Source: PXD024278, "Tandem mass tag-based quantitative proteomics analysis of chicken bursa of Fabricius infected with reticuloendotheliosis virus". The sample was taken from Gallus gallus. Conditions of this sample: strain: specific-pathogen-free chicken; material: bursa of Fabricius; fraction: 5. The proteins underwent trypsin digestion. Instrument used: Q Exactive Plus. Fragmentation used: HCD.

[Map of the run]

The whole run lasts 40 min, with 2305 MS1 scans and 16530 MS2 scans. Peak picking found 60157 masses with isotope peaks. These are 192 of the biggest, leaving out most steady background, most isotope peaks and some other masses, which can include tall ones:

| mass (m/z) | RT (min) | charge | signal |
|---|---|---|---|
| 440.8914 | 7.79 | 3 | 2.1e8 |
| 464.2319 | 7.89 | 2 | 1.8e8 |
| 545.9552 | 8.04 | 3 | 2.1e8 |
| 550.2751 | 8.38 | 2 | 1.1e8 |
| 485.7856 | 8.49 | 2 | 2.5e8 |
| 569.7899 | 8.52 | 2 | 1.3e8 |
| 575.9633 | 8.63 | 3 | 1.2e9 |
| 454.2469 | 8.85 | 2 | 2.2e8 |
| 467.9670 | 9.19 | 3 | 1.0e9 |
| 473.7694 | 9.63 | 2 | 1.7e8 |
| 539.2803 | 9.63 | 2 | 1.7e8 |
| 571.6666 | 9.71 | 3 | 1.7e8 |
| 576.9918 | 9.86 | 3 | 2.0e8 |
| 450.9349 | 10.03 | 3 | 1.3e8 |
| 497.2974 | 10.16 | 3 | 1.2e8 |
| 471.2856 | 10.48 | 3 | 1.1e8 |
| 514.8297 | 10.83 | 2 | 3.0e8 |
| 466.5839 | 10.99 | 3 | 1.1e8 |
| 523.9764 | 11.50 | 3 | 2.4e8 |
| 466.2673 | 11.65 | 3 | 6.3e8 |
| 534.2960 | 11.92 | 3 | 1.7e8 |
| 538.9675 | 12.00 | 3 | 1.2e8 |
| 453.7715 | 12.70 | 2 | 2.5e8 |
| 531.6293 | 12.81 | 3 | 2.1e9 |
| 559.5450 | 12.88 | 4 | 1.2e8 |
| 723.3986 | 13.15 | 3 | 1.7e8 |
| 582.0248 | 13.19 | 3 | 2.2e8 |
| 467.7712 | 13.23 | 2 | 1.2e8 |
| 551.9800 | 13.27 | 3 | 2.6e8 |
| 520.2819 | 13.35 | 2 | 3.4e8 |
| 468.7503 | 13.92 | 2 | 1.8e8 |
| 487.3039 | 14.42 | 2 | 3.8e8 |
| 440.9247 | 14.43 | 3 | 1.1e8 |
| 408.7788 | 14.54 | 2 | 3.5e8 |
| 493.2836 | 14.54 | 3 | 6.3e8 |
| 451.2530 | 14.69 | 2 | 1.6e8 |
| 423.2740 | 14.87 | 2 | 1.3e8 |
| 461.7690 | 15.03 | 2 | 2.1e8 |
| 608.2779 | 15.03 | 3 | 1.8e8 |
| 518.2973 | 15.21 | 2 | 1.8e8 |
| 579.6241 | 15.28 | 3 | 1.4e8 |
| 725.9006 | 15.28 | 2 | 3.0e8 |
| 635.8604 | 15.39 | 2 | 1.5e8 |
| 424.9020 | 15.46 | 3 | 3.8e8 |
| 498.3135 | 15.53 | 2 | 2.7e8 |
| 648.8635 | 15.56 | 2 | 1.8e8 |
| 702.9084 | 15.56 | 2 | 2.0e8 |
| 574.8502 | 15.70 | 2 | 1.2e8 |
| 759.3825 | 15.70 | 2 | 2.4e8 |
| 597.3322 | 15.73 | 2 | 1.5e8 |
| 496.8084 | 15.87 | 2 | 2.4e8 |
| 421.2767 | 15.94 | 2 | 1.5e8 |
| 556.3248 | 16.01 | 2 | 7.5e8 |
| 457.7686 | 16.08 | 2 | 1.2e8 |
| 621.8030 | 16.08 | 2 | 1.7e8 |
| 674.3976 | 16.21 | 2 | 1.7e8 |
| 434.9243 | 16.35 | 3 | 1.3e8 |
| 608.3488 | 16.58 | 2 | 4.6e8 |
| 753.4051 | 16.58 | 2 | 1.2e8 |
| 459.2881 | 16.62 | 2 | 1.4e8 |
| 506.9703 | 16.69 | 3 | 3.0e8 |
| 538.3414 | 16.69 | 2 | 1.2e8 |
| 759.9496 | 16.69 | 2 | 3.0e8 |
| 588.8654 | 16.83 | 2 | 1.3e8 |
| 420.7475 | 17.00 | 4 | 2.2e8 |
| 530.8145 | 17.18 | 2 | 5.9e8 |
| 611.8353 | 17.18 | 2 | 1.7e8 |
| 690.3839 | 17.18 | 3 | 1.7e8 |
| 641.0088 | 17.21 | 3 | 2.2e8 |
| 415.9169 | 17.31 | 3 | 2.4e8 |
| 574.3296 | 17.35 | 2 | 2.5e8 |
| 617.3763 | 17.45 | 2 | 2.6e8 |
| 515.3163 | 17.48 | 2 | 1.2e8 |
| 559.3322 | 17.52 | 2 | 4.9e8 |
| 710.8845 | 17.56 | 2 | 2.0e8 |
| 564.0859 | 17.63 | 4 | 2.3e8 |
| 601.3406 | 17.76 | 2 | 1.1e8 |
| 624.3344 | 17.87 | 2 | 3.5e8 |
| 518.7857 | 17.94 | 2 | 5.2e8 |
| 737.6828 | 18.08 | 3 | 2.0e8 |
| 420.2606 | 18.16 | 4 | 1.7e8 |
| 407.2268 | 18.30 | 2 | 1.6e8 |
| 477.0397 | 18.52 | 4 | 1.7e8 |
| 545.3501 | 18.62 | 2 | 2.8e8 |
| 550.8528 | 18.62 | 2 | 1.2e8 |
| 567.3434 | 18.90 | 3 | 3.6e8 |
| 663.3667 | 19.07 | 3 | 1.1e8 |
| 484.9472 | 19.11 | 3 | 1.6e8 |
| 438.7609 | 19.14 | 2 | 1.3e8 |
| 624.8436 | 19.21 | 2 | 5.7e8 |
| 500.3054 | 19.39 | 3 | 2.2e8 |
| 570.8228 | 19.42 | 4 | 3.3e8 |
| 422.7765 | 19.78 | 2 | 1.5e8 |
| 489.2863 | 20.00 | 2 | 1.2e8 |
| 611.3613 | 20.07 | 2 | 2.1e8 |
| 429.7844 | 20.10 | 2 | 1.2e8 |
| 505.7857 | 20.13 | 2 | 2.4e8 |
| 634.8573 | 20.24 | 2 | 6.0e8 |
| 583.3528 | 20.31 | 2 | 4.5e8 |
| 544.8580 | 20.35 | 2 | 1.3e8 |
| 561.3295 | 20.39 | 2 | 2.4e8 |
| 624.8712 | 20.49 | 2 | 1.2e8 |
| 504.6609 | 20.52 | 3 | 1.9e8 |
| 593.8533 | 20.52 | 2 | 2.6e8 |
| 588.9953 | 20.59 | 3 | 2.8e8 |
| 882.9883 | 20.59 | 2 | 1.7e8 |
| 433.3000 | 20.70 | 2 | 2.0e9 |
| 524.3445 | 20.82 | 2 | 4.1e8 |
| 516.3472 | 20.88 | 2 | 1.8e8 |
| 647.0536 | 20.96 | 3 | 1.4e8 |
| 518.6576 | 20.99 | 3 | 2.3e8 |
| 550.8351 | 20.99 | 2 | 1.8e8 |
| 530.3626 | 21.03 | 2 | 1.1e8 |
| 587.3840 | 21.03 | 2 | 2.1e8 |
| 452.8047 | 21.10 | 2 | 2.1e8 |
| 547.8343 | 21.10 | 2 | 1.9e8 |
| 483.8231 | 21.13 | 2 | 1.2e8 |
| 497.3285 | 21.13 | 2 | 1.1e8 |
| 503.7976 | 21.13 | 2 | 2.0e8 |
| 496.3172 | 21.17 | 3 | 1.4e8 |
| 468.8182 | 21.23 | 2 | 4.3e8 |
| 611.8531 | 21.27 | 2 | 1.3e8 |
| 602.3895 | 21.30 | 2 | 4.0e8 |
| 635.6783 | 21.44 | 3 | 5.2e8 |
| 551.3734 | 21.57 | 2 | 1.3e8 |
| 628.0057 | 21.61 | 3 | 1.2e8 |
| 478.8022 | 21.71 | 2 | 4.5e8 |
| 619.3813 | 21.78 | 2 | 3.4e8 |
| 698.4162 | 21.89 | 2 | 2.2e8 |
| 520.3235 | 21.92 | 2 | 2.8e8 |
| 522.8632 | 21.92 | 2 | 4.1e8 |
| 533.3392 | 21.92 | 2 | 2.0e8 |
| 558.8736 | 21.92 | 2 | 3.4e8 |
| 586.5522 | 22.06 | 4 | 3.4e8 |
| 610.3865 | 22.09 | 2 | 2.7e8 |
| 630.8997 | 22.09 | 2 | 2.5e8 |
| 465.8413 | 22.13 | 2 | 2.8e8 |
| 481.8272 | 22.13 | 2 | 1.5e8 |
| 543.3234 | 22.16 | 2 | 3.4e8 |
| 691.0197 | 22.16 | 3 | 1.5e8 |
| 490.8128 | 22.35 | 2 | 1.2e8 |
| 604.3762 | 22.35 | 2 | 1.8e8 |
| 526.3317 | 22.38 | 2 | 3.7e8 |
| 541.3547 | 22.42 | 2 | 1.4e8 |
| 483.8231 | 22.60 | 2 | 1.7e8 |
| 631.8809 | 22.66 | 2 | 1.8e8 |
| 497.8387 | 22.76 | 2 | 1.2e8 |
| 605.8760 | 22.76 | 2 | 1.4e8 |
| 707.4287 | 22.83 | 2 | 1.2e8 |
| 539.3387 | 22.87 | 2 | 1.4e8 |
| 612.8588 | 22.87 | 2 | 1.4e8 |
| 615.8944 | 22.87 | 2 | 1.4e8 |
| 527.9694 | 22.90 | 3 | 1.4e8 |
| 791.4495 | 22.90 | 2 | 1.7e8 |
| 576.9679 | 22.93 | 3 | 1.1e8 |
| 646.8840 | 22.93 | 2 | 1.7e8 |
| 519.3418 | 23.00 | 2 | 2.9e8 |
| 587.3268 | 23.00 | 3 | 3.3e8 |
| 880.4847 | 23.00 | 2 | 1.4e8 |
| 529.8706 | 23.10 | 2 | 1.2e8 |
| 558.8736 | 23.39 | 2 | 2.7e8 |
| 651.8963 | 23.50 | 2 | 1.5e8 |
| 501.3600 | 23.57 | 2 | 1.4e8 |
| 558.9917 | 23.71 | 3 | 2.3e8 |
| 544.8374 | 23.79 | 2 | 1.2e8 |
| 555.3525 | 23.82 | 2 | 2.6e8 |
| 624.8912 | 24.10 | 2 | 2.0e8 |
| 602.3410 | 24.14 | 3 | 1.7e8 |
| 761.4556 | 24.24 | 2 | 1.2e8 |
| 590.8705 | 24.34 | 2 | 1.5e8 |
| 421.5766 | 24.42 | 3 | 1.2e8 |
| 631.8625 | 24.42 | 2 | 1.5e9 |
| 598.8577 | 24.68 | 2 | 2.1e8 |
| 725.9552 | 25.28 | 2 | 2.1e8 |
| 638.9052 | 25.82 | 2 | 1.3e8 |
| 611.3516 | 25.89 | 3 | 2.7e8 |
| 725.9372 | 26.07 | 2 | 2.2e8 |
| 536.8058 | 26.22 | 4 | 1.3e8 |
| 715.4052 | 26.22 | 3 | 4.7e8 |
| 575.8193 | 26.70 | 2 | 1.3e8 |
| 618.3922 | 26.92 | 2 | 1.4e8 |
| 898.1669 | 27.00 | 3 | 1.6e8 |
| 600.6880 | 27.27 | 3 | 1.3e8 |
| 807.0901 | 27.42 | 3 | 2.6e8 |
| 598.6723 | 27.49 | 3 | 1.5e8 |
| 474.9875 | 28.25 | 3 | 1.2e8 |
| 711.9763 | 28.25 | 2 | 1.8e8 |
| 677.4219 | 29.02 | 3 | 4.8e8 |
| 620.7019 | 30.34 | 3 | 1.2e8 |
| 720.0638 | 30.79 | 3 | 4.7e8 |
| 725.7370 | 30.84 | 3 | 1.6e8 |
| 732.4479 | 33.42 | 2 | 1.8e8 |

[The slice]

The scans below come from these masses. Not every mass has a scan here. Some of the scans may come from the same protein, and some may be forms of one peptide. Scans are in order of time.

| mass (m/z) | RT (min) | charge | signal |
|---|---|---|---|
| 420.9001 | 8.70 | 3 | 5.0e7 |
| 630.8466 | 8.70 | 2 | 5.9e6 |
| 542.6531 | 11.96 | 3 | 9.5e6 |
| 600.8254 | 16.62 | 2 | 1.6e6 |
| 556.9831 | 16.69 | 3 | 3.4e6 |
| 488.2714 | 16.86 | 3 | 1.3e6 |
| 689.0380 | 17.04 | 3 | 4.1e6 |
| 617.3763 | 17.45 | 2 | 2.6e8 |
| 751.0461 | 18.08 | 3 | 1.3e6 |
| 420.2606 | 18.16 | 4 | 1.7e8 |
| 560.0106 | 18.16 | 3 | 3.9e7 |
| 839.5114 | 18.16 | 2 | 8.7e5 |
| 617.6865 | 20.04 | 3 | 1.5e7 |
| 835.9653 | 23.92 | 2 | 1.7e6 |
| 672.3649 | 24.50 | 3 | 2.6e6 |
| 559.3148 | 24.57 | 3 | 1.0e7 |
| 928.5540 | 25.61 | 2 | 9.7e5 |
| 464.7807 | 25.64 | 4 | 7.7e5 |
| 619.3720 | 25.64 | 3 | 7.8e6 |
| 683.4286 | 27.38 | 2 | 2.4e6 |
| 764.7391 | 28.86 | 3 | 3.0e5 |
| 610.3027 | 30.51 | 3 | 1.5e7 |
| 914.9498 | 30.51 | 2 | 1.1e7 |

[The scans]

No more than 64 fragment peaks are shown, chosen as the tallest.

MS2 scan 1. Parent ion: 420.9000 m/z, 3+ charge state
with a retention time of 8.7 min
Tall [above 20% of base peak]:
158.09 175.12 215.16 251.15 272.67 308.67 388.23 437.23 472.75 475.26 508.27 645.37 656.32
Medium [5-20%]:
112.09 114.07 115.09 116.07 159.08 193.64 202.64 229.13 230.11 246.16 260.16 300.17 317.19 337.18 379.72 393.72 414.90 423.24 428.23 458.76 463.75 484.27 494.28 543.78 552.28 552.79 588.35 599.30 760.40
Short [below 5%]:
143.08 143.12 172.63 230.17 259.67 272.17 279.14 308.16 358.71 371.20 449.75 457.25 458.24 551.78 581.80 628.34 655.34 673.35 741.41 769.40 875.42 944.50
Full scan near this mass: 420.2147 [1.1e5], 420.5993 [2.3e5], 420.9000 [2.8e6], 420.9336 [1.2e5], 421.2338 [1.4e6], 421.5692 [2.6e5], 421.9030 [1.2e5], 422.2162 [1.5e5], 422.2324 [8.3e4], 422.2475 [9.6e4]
Best match: (+229.16)-RDDGLSAAAR
Conf.: 99%
From: Small EDRK-rich factor 2 (SERF2, A0A3Q2ULA2)
Fragment ions:
m/z 112.09: immonium R-NH3
m/z 115.09: internal AA-CO
m/z 143.08: internal AA
m/z 158.09: y1-NH3
m/z 159.08: internal SA
m/z 175.12: y1
m/z 193.64: b1^2+
m/z 229.13: y2-NH3
m/z 230.11: internal SAA
m/z 230.17: intact tag
m/z 246.16: y2
m/z 251.15: b2^2+
m/z 300.17: y3-NH3
m/z 308.67: b3^2+
m/z 317.19: y3
m/z 337.18: b4^2+
m/z 371.20: y4-NH3
m/z 388.23: y4
m/z 393.72: b5^2+
m/z 414.90: parent-H2O^3+
m/z 428.23: b6-H2O^2+
m/z 437.23: b6^2+
m/z 457.25: y5-H2O
m/z 463.75: b7-H2O^2+
m/z 472.75: b7^2+
m/z 475.26: y5
m/z 484.27: b2-NH3
m/z 508.27: b8^2+
m/z 588.35: y6
m/z 599.30: b3-NH3
m/z 628.34: y7-NH3
m/z 645.37: y7
m/z 655.34: b4-H2O
m/z 656.32: b4-NH3
m/z 673.35: b4
m/z 760.40: y8
m/z 769.40: b5-NH3
m/z 875.42: y9
m/z 944.50: b7

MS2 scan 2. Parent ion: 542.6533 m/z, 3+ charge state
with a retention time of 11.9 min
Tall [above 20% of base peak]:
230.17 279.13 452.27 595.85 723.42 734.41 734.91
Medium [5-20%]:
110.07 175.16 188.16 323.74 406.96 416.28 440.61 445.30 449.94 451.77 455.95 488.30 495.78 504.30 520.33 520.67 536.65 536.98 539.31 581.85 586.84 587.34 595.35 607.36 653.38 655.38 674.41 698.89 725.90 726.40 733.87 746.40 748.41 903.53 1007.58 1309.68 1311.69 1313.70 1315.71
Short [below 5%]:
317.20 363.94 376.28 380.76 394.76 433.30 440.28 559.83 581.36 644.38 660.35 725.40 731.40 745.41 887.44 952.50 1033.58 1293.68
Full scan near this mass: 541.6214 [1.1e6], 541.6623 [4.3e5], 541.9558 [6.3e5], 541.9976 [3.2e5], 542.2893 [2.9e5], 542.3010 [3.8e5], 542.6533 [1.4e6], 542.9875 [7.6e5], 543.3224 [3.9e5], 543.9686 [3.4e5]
Best match: (+229.16)-SK(+229.16)NDSK(+229.16)PY
Conf.: 99%
From: CUGBP Elav-like family member 2 (CELF2, Q7T2T1) (or a close relative)
Fragment ions:
m/z 230.17: intact tag
m/z 279.13: y2
m/z 317.20: b1
m/z 394.76: b3^2+
m/z 452.27: b4^2+
m/z 495.78: b5^2+
m/z 536.65: parent-H2O^3+
m/z 536.98: parent-NH3^3+
m/z 655.38: y7^2+
m/z 674.41: b6^2+
m/z 723.42: y4
m/z 903.53: b4
m/z 952.50: y6

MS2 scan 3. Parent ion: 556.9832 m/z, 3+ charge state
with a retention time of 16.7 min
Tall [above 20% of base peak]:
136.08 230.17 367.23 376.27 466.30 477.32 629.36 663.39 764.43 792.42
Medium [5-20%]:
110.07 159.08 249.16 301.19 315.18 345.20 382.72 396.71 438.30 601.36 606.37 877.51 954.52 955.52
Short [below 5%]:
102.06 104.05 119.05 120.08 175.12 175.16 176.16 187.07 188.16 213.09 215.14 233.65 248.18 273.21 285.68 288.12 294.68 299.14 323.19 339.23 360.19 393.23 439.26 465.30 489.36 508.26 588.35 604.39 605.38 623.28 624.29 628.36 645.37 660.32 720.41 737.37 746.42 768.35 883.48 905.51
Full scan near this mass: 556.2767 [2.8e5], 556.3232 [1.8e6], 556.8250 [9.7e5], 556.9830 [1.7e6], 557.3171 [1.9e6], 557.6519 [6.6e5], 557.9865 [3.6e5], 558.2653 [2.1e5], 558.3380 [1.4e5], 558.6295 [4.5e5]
Best match: (+229.16)-HVYYITGETK(+229.16)
Conf.: 99%
From: Heat shock protein HSP 90-alpha (HSP90AA1, P11501)
Fragment ions:
m/z 102.06: immonium E
m/z 110.07: immonium H
m/z 136.08: immonium Y
m/z 159.08: internal TG
m/z 187.07: internal GE
m/z 215.14: internal IT
m/z 230.17: intact tag
m/z 233.65: b2^2+
m/z 288.12: internal TGE
m/z 294.68: y3-H2O^2+
m/z 315.18: b3^2+
m/z 323.19: y4-H2O^2+
m/z 339.23: a1
m/z 367.23: b1
m/z 376.27: y1
m/z 382.72: y5^2+
m/z 396.71: b4^2+
m/z 438.30: a2
m/z 466.30: b2
m/z 477.32: y2
m/z 588.35: y3-H2O
m/z 601.36: a3
m/z 606.37: y3
m/z 629.36: b3
m/z 645.37: y4-H2O
m/z 663.39: y4
m/z 746.42: y5-H2O
m/z 764.43: y5
m/z 792.42: b4
m/z 877.51: y6
m/z 905.51: b5

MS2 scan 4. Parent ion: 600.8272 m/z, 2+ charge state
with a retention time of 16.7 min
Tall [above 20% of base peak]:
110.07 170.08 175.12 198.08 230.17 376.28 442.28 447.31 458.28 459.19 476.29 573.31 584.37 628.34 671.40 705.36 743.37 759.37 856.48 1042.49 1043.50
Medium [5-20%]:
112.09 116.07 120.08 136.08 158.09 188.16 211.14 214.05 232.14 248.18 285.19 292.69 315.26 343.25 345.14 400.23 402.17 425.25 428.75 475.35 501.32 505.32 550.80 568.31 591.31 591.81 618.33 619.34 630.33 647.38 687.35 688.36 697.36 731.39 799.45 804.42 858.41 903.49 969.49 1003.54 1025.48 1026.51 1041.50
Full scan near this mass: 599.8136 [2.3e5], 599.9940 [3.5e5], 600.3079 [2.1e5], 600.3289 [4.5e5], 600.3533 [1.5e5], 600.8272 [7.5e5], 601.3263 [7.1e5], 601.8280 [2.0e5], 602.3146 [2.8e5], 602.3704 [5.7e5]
Best match: (+229.16)-LDN(+0.98)GEPLGR
Conf.: 99%
From: Heat shock protein HSP 90-alpha (HSP90AA1, P11501)
Fragment ions:
m/z 112.09: immonium R-NH3
m/z 158.09: y1-NH3
m/z 175.12: y1
m/z 230.17: intact tag
m/z 232.14: y2
m/z 315.26: a1
m/z 343.25: b1
m/z 425.25: y4-NH3
m/z 442.28: y4
m/z 458.28: b2
m/z 573.31: b3
m/z 628.34: y6
m/z 630.33: b4
m/z 743.37: y7
m/z 759.37: b5

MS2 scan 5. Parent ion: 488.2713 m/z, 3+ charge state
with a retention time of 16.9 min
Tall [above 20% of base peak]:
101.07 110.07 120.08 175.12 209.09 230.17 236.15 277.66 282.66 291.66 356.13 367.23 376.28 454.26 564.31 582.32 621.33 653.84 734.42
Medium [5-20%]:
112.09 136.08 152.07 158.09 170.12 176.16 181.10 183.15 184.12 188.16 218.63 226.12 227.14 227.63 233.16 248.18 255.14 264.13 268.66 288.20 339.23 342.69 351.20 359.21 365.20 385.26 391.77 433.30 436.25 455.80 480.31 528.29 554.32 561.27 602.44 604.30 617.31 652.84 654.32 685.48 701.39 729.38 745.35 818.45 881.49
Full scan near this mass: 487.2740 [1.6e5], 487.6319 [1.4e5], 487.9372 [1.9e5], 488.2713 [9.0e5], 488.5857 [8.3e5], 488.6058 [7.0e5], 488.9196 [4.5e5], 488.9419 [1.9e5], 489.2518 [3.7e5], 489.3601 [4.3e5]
Best match: (+229.16)-HSQFIGYP(+15.99)IR
Conf.: 30%
From: Heat shock protein HSP 90-alpha (HSP90AA1, P11501), if the peptide is right
Fragment ions:
m/z 101.07: immonium Q
m/z 110.07: immonium H
m/z 112.09: immonium R-NH3
m/z 120.08: immonium F
m/z 136.08: immonium Y
m/z 158.09: y1-NH3
m/z 175.12: y1
m/z 184.12: b1^2+
m/z 218.63: b2-H2O^2+
m/z 227.63: b2^2+
m/z 230.17: intact tag
m/z 282.66: y4^2+
m/z 288.20: y2
m/z 291.66: b3^2+
m/z 339.23: a1
m/z 365.20: b4^2+
m/z 367.23: b1
m/z 436.25: b2-H2O
m/z 454.26: b2
m/z 554.32: a3
m/z 564.31: y4
m/z 582.32: b3
m/z 604.30: y5-NH3
m/z 621.33: y5
m/z 701.39: a4
m/z 729.38: b4
m/z 734.42: y6
m/z 881.49: y7

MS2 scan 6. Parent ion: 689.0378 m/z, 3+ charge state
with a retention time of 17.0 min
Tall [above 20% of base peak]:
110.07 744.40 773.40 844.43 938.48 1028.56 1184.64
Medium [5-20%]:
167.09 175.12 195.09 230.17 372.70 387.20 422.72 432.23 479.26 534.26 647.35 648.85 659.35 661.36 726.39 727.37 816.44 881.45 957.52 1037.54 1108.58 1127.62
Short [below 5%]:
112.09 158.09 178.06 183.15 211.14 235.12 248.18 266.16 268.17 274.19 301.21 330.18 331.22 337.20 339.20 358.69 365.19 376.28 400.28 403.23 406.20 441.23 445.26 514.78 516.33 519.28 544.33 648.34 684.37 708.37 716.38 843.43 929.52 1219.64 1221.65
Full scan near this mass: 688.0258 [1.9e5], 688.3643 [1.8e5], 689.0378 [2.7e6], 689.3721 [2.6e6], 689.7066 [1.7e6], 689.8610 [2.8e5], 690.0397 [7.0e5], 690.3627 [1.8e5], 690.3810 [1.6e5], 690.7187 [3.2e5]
Best match: (+229.16)-TNVN(+0.98)GGAIAVGHPLGASGSR
Conf.: 99%
From: Acetyl-CoA acyltransferase 2 (ACAA2, A0A8V0Y9E4)
Fragment ions:
m/z 110.07: immonium H
m/z 112.09: immonium R-NH3
m/z 158.09: y1-NH3
m/z 167.09: internal GH-CO
m/z 175.12: y1
m/z 183.15: internal PL-CO
m/z 195.09: internal GH
m/z 211.14: internal PL
m/z 230.17: intact tag
m/z 235.12: internal HP
m/z 268.17: internal PLG
m/z 331.22: b1
m/z 339.20: internal PLGA
m/z 365.19: internal AVGH
m/z 372.70: y8^2+
m/z 406.20: y4
m/z 432.23: y9-H2O^2+
m/z 441.23: y9^2+
m/z 445.26: b2
m/z 516.33: a3
m/z 519.28: y11^2+
m/z 534.26: y6
m/z 544.33: b3
m/z 647.35: y7
m/z 659.35: b4
m/z 661.36: b12^2+
m/z 716.38: b5
m/z 726.39: y8-H2O
m/z 727.37: y8-NH3
m/z 744.40: y8
m/z 773.40: b6
m/z 816.44: a7
m/z 844.43: b7
m/z 881.45: y9
m/z 929.52: a8
m/z 938.48: y10
m/z 957.52: b8
m/z 1028.56: b9
m/z 1037.54: y11
m/z 1108.58: y12
m/z 1127.62: b10
m/z 1184.64: b11

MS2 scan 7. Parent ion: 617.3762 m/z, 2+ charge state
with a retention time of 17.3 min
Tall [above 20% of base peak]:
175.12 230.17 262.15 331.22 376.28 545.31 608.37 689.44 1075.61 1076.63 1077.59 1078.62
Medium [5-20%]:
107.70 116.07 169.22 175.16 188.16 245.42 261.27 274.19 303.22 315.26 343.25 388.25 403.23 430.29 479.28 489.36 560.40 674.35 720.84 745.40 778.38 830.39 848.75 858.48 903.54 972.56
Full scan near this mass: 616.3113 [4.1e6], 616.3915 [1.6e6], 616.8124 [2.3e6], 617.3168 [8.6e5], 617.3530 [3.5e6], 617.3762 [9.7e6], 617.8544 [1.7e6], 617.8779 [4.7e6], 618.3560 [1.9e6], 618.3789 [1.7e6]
Best match: (+229.16)-TVDEALK(+229.16)
Conf.: 99%
From: Maltose/maltodextrin-binding periplasmic protein (malE, P0AEX9, Escherichia coli)
Fragment ions:
m/z 230.17: intact tag
m/z 303.22: a1
m/z 331.22: b1
m/z 376.28: y1
m/z 430.29: b2
m/z 489.36: y2
m/z 545.31: b3
m/z 560.40: y3
m/z 608.37: parent-H2O^2+
m/z 674.35: b4
m/z 689.44: y4
m/z 745.40: b5
m/z 858.48: b6
m/z 903.54: y6

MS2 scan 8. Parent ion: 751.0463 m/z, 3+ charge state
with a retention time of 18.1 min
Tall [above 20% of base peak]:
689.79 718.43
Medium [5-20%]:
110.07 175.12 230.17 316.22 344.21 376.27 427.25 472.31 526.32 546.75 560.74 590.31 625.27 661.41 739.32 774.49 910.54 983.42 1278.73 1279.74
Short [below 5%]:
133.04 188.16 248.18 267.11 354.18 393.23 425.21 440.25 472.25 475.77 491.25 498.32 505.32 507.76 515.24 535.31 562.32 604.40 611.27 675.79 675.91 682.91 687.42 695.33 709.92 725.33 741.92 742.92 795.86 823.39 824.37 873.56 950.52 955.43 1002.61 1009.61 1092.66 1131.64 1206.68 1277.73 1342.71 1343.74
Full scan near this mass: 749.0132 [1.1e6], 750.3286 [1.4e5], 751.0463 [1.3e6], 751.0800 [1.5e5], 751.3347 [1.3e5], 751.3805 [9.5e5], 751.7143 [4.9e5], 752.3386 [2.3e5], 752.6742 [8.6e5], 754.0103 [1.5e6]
Best match: (+229.16)-YAAC(+57.02)QC(+57.02)HEEVLGVEK(+229.16)
Conf.: 99%
From: 18S rRNA aminocarboxypropyltransferase (TSR3, A0A8V0ZE90)
Fragment ions:
m/z 110.07: immonium H
m/z 133.04: immonium C(cam)
m/z 230.17: intact tag
m/z 376.27: y1
m/z 393.23: b1
m/z 505.32: y2
m/z 535.31: b3
m/z 560.74: b7^2+
m/z 625.27: b8^2+
m/z 661.41: y4
m/z 689.79: b9^2+
m/z 695.33: b4
m/z 739.32: b10^2+
m/z 774.49: y5
m/z 795.86: b11^2+
m/z 823.39: b5
m/z 824.37: b12^2+
m/z 873.56: y6
m/z 955.43: a6
m/z 983.42: b6
m/z 1002.61: y7
m/z 1131.64: y8

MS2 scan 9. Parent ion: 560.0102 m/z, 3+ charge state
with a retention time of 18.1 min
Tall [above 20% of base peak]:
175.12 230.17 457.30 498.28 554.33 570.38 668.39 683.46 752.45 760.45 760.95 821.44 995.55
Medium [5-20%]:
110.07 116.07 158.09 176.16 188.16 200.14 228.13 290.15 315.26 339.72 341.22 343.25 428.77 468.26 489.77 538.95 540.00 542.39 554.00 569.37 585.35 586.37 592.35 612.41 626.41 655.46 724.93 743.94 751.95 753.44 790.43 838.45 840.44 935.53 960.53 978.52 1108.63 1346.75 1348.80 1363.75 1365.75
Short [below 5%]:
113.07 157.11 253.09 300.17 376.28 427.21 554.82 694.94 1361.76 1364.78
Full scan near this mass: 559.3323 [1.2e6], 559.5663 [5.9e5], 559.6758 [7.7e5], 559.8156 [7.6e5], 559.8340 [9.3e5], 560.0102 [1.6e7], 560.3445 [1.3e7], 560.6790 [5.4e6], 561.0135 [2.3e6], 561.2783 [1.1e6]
Best match: (+229.16)-INLIPNK(+229.16)HDR
Conf.: 99%
From: Heat shock protein HSP 90-alpha (HSP90AA1, P11501)
Fragment ions:
m/z 110.07: immonium H
m/z 157.11: y1-H2O
m/z 158.09: y1-NH3
m/z 175.12: y1
m/z 200.14: internal NL-CO
m/z 228.13: internal NL
m/z 230.17: intact tag
m/z 253.09: internal HD
m/z 290.15: y2
m/z 315.26: a1
m/z 341.22: internal NLI
m/z 343.25: b1
m/z 427.21: y3
m/z 457.30: b2
m/z 489.77: y6-NH3^2+
m/z 498.28: y6^2+
m/z 542.39: a3
m/z 554.00: parent-H2O^3+
m/z 554.33: parent-NH3^3+
m/z 554.82: y7^2+
m/z 570.38: b3
m/z 626.41: b7^2+
m/z 668.39: y9^2+
m/z 683.46: b4
m/z 694.94: b8^2+
m/z 743.94: b9-NH3^2+
m/z 752.45: b9^2+
m/z 821.44: internal PNK(+229.16)HD
m/z 978.52: y6-NH3
m/z 995.55: y6
m/z 1108.63: y7

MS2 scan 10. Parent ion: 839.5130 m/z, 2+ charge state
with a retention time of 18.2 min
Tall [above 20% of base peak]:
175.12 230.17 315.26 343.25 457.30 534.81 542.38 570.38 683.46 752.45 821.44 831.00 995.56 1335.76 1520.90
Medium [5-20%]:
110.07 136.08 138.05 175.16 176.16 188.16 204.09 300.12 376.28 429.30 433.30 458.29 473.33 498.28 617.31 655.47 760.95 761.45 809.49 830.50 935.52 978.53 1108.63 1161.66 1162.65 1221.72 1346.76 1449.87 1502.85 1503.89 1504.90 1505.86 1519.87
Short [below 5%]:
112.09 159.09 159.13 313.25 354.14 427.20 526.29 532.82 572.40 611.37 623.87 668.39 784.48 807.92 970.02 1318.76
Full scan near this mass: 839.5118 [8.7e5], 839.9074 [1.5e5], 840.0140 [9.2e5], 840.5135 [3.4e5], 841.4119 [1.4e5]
The same neutral mass as scan 9, in a different charge state and at about the same time. Shared peaks include that scan's b4, b9^2+, y1, y3, y6, y6^2+, y7 and y9^2+.
Best match: (+229.16)-INLIPNK(+229.16)HDR
Conf.: 99%
From: Heat shock protein HSP 90-alpha (HSP90AA1, P11501)
Fragment ions:
m/z 110.07: immonium H
m/z 112.09: immonium R-NH3
m/z 175.12: y1
m/z 230.17: intact tag
m/z 315.26: a1
m/z 343.25: b1
m/z 427.20: y3
m/z 429.30: a2
m/z 457.30: b2
m/z 498.28: y6^2+
m/z 542.38: a3
m/z 570.38: b3
m/z 611.37: y8^2+
m/z 655.47: a4
m/z 668.39: y9^2+
m/z 683.46: b4
m/z 752.45: b9^2+
m/z 821.44: internal PNK(+229.16)HD
m/z 830.50: parent-H2O^2+
m/z 831.00: parent-NH3^2+
m/z 978.53: y6-NH3
m/z 995.56: y6
m/z 1108.63: y7
m/z 1221.72: y8
m/z 1335.76: y9
m/z 1503.89: b9
m/z 1504.90: b9 M+1

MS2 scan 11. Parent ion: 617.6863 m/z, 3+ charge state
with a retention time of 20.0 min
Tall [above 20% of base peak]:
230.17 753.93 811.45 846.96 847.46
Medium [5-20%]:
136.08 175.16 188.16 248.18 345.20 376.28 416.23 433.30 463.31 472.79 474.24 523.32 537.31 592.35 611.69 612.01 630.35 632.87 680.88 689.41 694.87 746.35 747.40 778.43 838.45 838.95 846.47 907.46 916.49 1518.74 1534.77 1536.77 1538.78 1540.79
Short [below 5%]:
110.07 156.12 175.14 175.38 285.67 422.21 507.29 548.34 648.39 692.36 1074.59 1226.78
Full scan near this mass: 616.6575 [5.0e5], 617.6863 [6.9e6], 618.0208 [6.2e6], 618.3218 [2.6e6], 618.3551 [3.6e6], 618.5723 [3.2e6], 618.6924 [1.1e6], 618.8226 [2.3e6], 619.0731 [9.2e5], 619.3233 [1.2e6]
Best match: (+229.16)-DEIK(+229.16)EWESK(+229.16)
Conf.: 99%
From: Sorting nexin-2 (SNX2, A0A8V0X9Z2)
Fragment ions:
m/z 230.17: intact tag
m/z 345.20: b1
m/z 376.28: y1
m/z 463.31: y2
m/z 472.79: b4^2+
m/z 474.24: b2
m/z 537.31: b5^2+
m/z 592.35: y3
m/z 611.69: parent-H2O^3+
m/z 612.01: parent-NH3^3+
m/z 630.35: b6^2+
m/z 632.87: y6^2+
m/z 689.41: y7^2+
m/z 694.87: b7^2+
m/z 753.93: y8^2+
m/z 778.43: y4
m/z 907.46: y5

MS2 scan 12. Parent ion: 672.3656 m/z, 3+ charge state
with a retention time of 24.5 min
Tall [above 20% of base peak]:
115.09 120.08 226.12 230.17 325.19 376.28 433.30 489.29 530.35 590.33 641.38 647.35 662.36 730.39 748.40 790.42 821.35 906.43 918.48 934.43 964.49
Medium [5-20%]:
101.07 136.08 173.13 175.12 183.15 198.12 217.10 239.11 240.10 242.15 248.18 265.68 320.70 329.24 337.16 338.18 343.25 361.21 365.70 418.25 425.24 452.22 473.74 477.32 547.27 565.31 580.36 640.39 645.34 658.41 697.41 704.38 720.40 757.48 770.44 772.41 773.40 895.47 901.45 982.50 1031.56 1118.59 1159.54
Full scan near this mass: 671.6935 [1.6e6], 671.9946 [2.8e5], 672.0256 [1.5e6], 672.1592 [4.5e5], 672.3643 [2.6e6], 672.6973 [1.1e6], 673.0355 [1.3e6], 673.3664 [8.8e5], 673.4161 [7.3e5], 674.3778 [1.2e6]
Best match: (+229.16)-MADC(+57.02)GGLPQVVQPGK(+229.16)
Conf.: 99%
From: NDRG family member 3 (LOC107057310, A0A8V0ZM92)
Fragment ions:
m/z 101.07: immonium Q
m/z 230.17: intact tag
m/z 265.68: y3^2+
m/z 325.19: internal PQV
m/z 361.21: b1
m/z 376.28: y1
m/z 433.30: y2
m/z 530.35: y3
m/z 547.27: b3
m/z 641.38: y4-NH3
m/z 658.41: y4
m/z 757.48: y5
m/z 821.35: b6
m/z 906.43: a7
m/z 934.43: b7
m/z 1159.54: b9

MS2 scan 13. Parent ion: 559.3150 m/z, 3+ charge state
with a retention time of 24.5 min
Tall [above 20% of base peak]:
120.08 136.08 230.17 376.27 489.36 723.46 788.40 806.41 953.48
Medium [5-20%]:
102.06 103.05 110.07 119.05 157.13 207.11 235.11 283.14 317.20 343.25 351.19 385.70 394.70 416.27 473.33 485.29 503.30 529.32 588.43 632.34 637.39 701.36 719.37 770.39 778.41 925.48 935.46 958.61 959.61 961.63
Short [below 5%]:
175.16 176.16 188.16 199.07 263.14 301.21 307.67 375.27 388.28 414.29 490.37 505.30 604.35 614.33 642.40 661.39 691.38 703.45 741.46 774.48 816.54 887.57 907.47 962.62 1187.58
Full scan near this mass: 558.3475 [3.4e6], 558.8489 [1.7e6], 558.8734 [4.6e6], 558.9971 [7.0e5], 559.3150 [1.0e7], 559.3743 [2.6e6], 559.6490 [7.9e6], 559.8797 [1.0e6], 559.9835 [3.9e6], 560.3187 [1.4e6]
Best match: (+229.16)-SVSESSFYAIK(+229.16)
Conf.: 99%
From: Pre-mRNA-processing factor 39 (FAM179B, A0A3Q2U6Y4)
Fragment ions:
m/z 102.06: immonium E
m/z 120.08: immonium F
m/z 136.08: immonium Y
m/z 207.11: internal SF-CO
m/z 230.17: intact tag
m/z 235.11: internal SF
m/z 317.20: b1
m/z 376.27: y1
m/z 388.28: a2
m/z 416.27: b2
m/z 485.29: b3-H2O
m/z 489.36: y2
m/z 503.30: b3
m/z 604.35: a4
m/z 614.33: b4-H2O
m/z 632.34: b4
m/z 691.38: a5
m/z 701.36: b5-H2O
m/z 719.37: b5
m/z 723.46: y4
m/z 778.41: a6
m/z 788.40: b6-H2O
m/z 806.41: b6
m/z 925.48: a7
m/z 935.46: b7-H2O
m/z 953.48: b7
m/z 1187.58: b9

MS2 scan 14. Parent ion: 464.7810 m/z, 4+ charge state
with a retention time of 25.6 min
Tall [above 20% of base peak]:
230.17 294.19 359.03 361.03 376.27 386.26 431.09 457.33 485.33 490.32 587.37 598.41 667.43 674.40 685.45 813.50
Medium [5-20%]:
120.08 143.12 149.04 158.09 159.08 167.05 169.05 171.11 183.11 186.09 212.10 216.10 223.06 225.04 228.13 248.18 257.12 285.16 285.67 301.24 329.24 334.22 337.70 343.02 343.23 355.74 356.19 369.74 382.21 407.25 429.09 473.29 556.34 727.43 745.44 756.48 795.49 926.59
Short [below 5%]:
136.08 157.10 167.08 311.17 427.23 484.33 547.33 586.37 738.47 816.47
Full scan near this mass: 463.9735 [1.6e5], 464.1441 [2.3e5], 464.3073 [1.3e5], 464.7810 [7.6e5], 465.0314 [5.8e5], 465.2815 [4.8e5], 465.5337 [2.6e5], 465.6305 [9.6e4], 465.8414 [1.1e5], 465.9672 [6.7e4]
Best match: (+229.16)-VGVLSAGINAASPNK(+229.16)
Conf.: 99%
From: Maltose/maltodextrin-binding periplasmic protein (malE, P0AEX9, Escherichia coli)
Fragment ions:
m/z 143.12: internal GI-CO
m/z 157.10: internal GV
m/z 158.09: internal NA-CO
m/z 159.08: internal SA
m/z 171.11: internal GI
m/z 186.09: internal NA
m/z 212.10: internal PN
m/z 216.10: internal SAG
m/z 228.13: internal IN
m/z 230.17: intact tag
m/z 257.12: internal NAA
m/z 285.16: internal GIN
m/z 285.67: y3-NH3^2+
m/z 294.19: y3^2+
m/z 301.24: a1
m/z 329.24: b1
m/z 337.70: y4^2+
m/z 356.19: internal AGIN
m/z 376.27: y1
m/z 386.26: b2
m/z 457.33: a3
m/z 473.29: y2-NH3
m/z 485.33: b3
m/z 490.32: y2
m/z 587.37: y3
m/z 598.41: b4
m/z 667.43: b5-H2O
m/z 674.40: y4
m/z 685.45: b5
m/z 727.43: y5-H2O
m/z 738.47: b6-H2O
m/z 745.44: y5
m/z 756.48: b6
m/z 795.49: b7-H2O
m/z 813.50: b7
m/z 816.47: y6
m/z 926.59: b8

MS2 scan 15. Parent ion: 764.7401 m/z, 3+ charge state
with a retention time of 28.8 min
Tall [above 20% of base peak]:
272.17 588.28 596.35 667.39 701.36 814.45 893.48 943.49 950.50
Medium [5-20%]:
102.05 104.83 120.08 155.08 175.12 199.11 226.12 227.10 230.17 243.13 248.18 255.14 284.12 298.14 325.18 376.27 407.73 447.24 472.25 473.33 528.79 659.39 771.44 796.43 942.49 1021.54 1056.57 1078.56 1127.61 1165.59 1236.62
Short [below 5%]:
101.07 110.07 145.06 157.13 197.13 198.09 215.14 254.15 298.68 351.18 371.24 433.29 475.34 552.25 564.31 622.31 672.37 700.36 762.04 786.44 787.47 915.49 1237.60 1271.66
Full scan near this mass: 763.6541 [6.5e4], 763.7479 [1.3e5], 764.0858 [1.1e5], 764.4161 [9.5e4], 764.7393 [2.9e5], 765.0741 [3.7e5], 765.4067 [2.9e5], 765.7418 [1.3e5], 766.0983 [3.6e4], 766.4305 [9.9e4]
Best match: (+229.16)-NEDLLELASGAGPEAPQVPR
Conf.: 99%
From: 28S rRNA (cytosine-C(5))-methyltransferase (NSUN5, A0A8V1AML9)
Fragment ions:
m/z 101.07: immonium Q
m/z 102.05: immonium E
m/z 145.06: internal SG
m/z 155.08: internal GP
m/z 175.12: y1
m/z 197.13: internal VP
m/z 199.11: internal PE-CO
m/z 215.14: internal LE-CO
m/z 226.12: internal PQ
m/z 227.10: internal PE
m/z 230.17: intact tag
m/z 243.13: internal LE
m/z 255.14: y2-NH3
m/z 272.17: y2
m/z 284.12: internal GPE
m/z 298.14: internal PEA
m/z 298.68: y5^2+
m/z 325.18: internal PQV
m/z 371.24: y3
m/z 447.24: y8^2+
m/z 588.28: b3
m/z 596.35: y5
m/z 622.31: internal PEAPQV
m/z 667.39: y6
m/z 701.36: b4
m/z 796.43: y7
m/z 814.45: b5
m/z 893.48: y8
m/z 915.49: a6
m/z 943.49: b6
m/z 950.50: y9
m/z 1021.54: y10
m/z 1056.57: b7
m/z 1078.56: y11
m/z 1127.61: b8
m/z 1165.59: y12
m/z 1236.62: y13
m/z 1271.66: b10

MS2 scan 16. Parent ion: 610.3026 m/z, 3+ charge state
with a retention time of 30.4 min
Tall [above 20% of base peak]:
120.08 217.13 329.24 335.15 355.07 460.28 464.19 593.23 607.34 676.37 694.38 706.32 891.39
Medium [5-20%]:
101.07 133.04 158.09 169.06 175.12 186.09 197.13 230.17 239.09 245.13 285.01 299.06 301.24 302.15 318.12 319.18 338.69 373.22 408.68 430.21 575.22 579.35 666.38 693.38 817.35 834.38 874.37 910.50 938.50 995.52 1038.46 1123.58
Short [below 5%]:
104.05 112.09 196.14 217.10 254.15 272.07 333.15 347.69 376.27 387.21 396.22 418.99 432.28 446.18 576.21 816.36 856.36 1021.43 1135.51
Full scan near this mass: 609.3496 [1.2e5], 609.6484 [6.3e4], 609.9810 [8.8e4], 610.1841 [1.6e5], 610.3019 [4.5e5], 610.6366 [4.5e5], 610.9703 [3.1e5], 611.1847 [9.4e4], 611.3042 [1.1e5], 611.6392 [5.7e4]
Best match: (+229.16)-VMFSPFGQIEEC(+57.02)R
Conf.: 99%
From: CUGBP Elav-like family member 2 (CELF2, Q7T2T1) (or a close relative)
Fragment ions:
m/z 101.07: immonium Q
m/z 104.05: immonium M
m/z 112.09: immonium R-NH3
m/z 120.08: immonium F
m/z 133.04: immonium C(cam)
m/z 158.09: y1-NH3
m/z 175.12: y1
m/z 186.09: internal GQ
m/z 217.13: internal PF-CO
m/z 230.17: intact tag
m/z 245.13: internal PF
m/z 301.24: a1
m/z 302.15: internal PFG
m/z 318.12: y2-NH3
m/z 329.24: b1
m/z 333.15: internal FGQ
m/z 335.15: y2
m/z 408.68: y6-H2O^2+
m/z 430.21: internal PFGQ
m/z 432.28: a2
m/z 446.18: y3-H2O
m/z 460.28: b2
m/z 464.19: y3
m/z 575.22: y4-H2O
m/z 576.21: y4-NH3
m/z 579.35: a3
m/z 593.23: y4
m/z 607.34: b3
m/z 666.38: a4
m/z 676.37: b4-H2O
m/z 694.38: b4
m/z 706.32: y5
m/z 816.36: y6-H2O
m/z 817.35: y6-NH3
m/z 834.38: y6
m/z 874.37: y7-NH3
m/z 891.39: y7
m/z 910.50: a6
m/z 938.50: b6
m/z 995.52: b7
m/z 1021.43: y8-NH3
m/z 1038.46: y8
m/z 1123.58: b8
m/z 1135.51: y9

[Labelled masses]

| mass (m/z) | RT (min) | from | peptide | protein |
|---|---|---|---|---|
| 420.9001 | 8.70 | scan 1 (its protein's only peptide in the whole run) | (+229.16)-RDDGLSAAAR | SERF2 (rests on one peptide) |
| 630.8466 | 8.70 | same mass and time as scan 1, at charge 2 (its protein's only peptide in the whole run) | (+229.16)-RDDGLSAAAR | SERF2 (rests on one peptide) |
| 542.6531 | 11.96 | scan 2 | (+229.16)-SK(+229.16)NDSK(+229.16)PY | CELF2 (or a close relative) |
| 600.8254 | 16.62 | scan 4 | (+229.16)-LDN(+0.98)GEPLGR | HSP90AA1 |
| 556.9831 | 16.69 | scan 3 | (+229.16)-HVYYITGETK(+229.16) | HSP90AA1 |
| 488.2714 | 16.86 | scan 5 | (+229.16)-HSQFIGYP(+15.99)IR (only a guess) | HSP90AA1, if the peptide is right |
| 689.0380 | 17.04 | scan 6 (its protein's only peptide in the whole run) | (+229.16)-TNVN(+0.98)GGAIAVGHPLGASGSR | ACAA2 (rests on one peptide) |
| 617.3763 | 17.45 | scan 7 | (+229.16)-TVDEALK(+229.16) | malE |
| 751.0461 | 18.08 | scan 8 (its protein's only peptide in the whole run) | (+229.16)-YAAC(+57.02)QC(+57.02)HEEVLGVEK(+229.16) | TSR3 (rests on one peptide) |
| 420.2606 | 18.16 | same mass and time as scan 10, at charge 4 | (+229.16)-INLIPNK(+229.16)HDR | HSP90AA1 |
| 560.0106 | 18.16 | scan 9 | (+229.16)-INLIPNK(+229.16)HDR | HSP90AA1 |
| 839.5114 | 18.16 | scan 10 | (+229.16)-INLIPNK(+229.16)HDR | HSP90AA1 |
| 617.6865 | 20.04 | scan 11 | (+229.16)-DEIK(+229.16)EWESK(+229.16) | SNX2 |
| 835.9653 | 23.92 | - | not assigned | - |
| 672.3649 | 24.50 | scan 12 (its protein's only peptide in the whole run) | (+229.16)-MADC(+57.02)GGLPQVVQPGK(+229.16) | NDRG family member 3 (A0A8V0ZM92) (rests on one peptide) |
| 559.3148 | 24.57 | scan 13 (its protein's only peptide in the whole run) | (+229.16)-SVSESSFYAIK(+229.16) | FAM179B (rests on one peptide) |
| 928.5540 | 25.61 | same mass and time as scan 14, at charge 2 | (+229.16)-VGVLSAGINAASPNK(+229.16) | malE |
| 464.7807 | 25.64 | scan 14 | (+229.16)-VGVLSAGINAASPNK(+229.16) | malE |
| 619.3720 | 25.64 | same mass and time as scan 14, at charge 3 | (+229.16)-VGVLSAGINAASPNK(+229.16) | malE |
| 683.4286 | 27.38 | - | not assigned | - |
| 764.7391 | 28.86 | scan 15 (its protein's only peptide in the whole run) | (+229.16)-NEDLLELASGAGPEAPQVPR | NSUN5 (rests on one peptide) |
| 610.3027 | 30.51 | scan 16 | (+229.16)-VMFSPFGQIEEC(+57.02)R | CELF2 (or a close relative) |
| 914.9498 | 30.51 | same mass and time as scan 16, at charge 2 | (+229.16)-VMFSPFGQIEEC(+57.02)R | CELF2 (or a close relative) |

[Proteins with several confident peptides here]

- Scans 2 and 16: 2 peptides of CUGBP Elav-like family member 2 (CELF2, Q7T2T1). These scans cover residues 126-138 and 477-484 of its 484 residues. Each could also come from a close relative.
- Scans 3, 4, 9 and 10: 3 peptides of Heat shock protein HSP 90-alpha (HSP90AA1, P11501). These scans cover residues 77-86, 173-181 and 486-495 of its 728 residues. Scan 5 may belong here too.
- Scans 7 and 14: 2 peptides of Maltose/maltodextrin-binding periplasmic protein (malE, P0AEX9, Escherichia coli). These scans cover residues 285-299 and 382-388 of its 396 residues.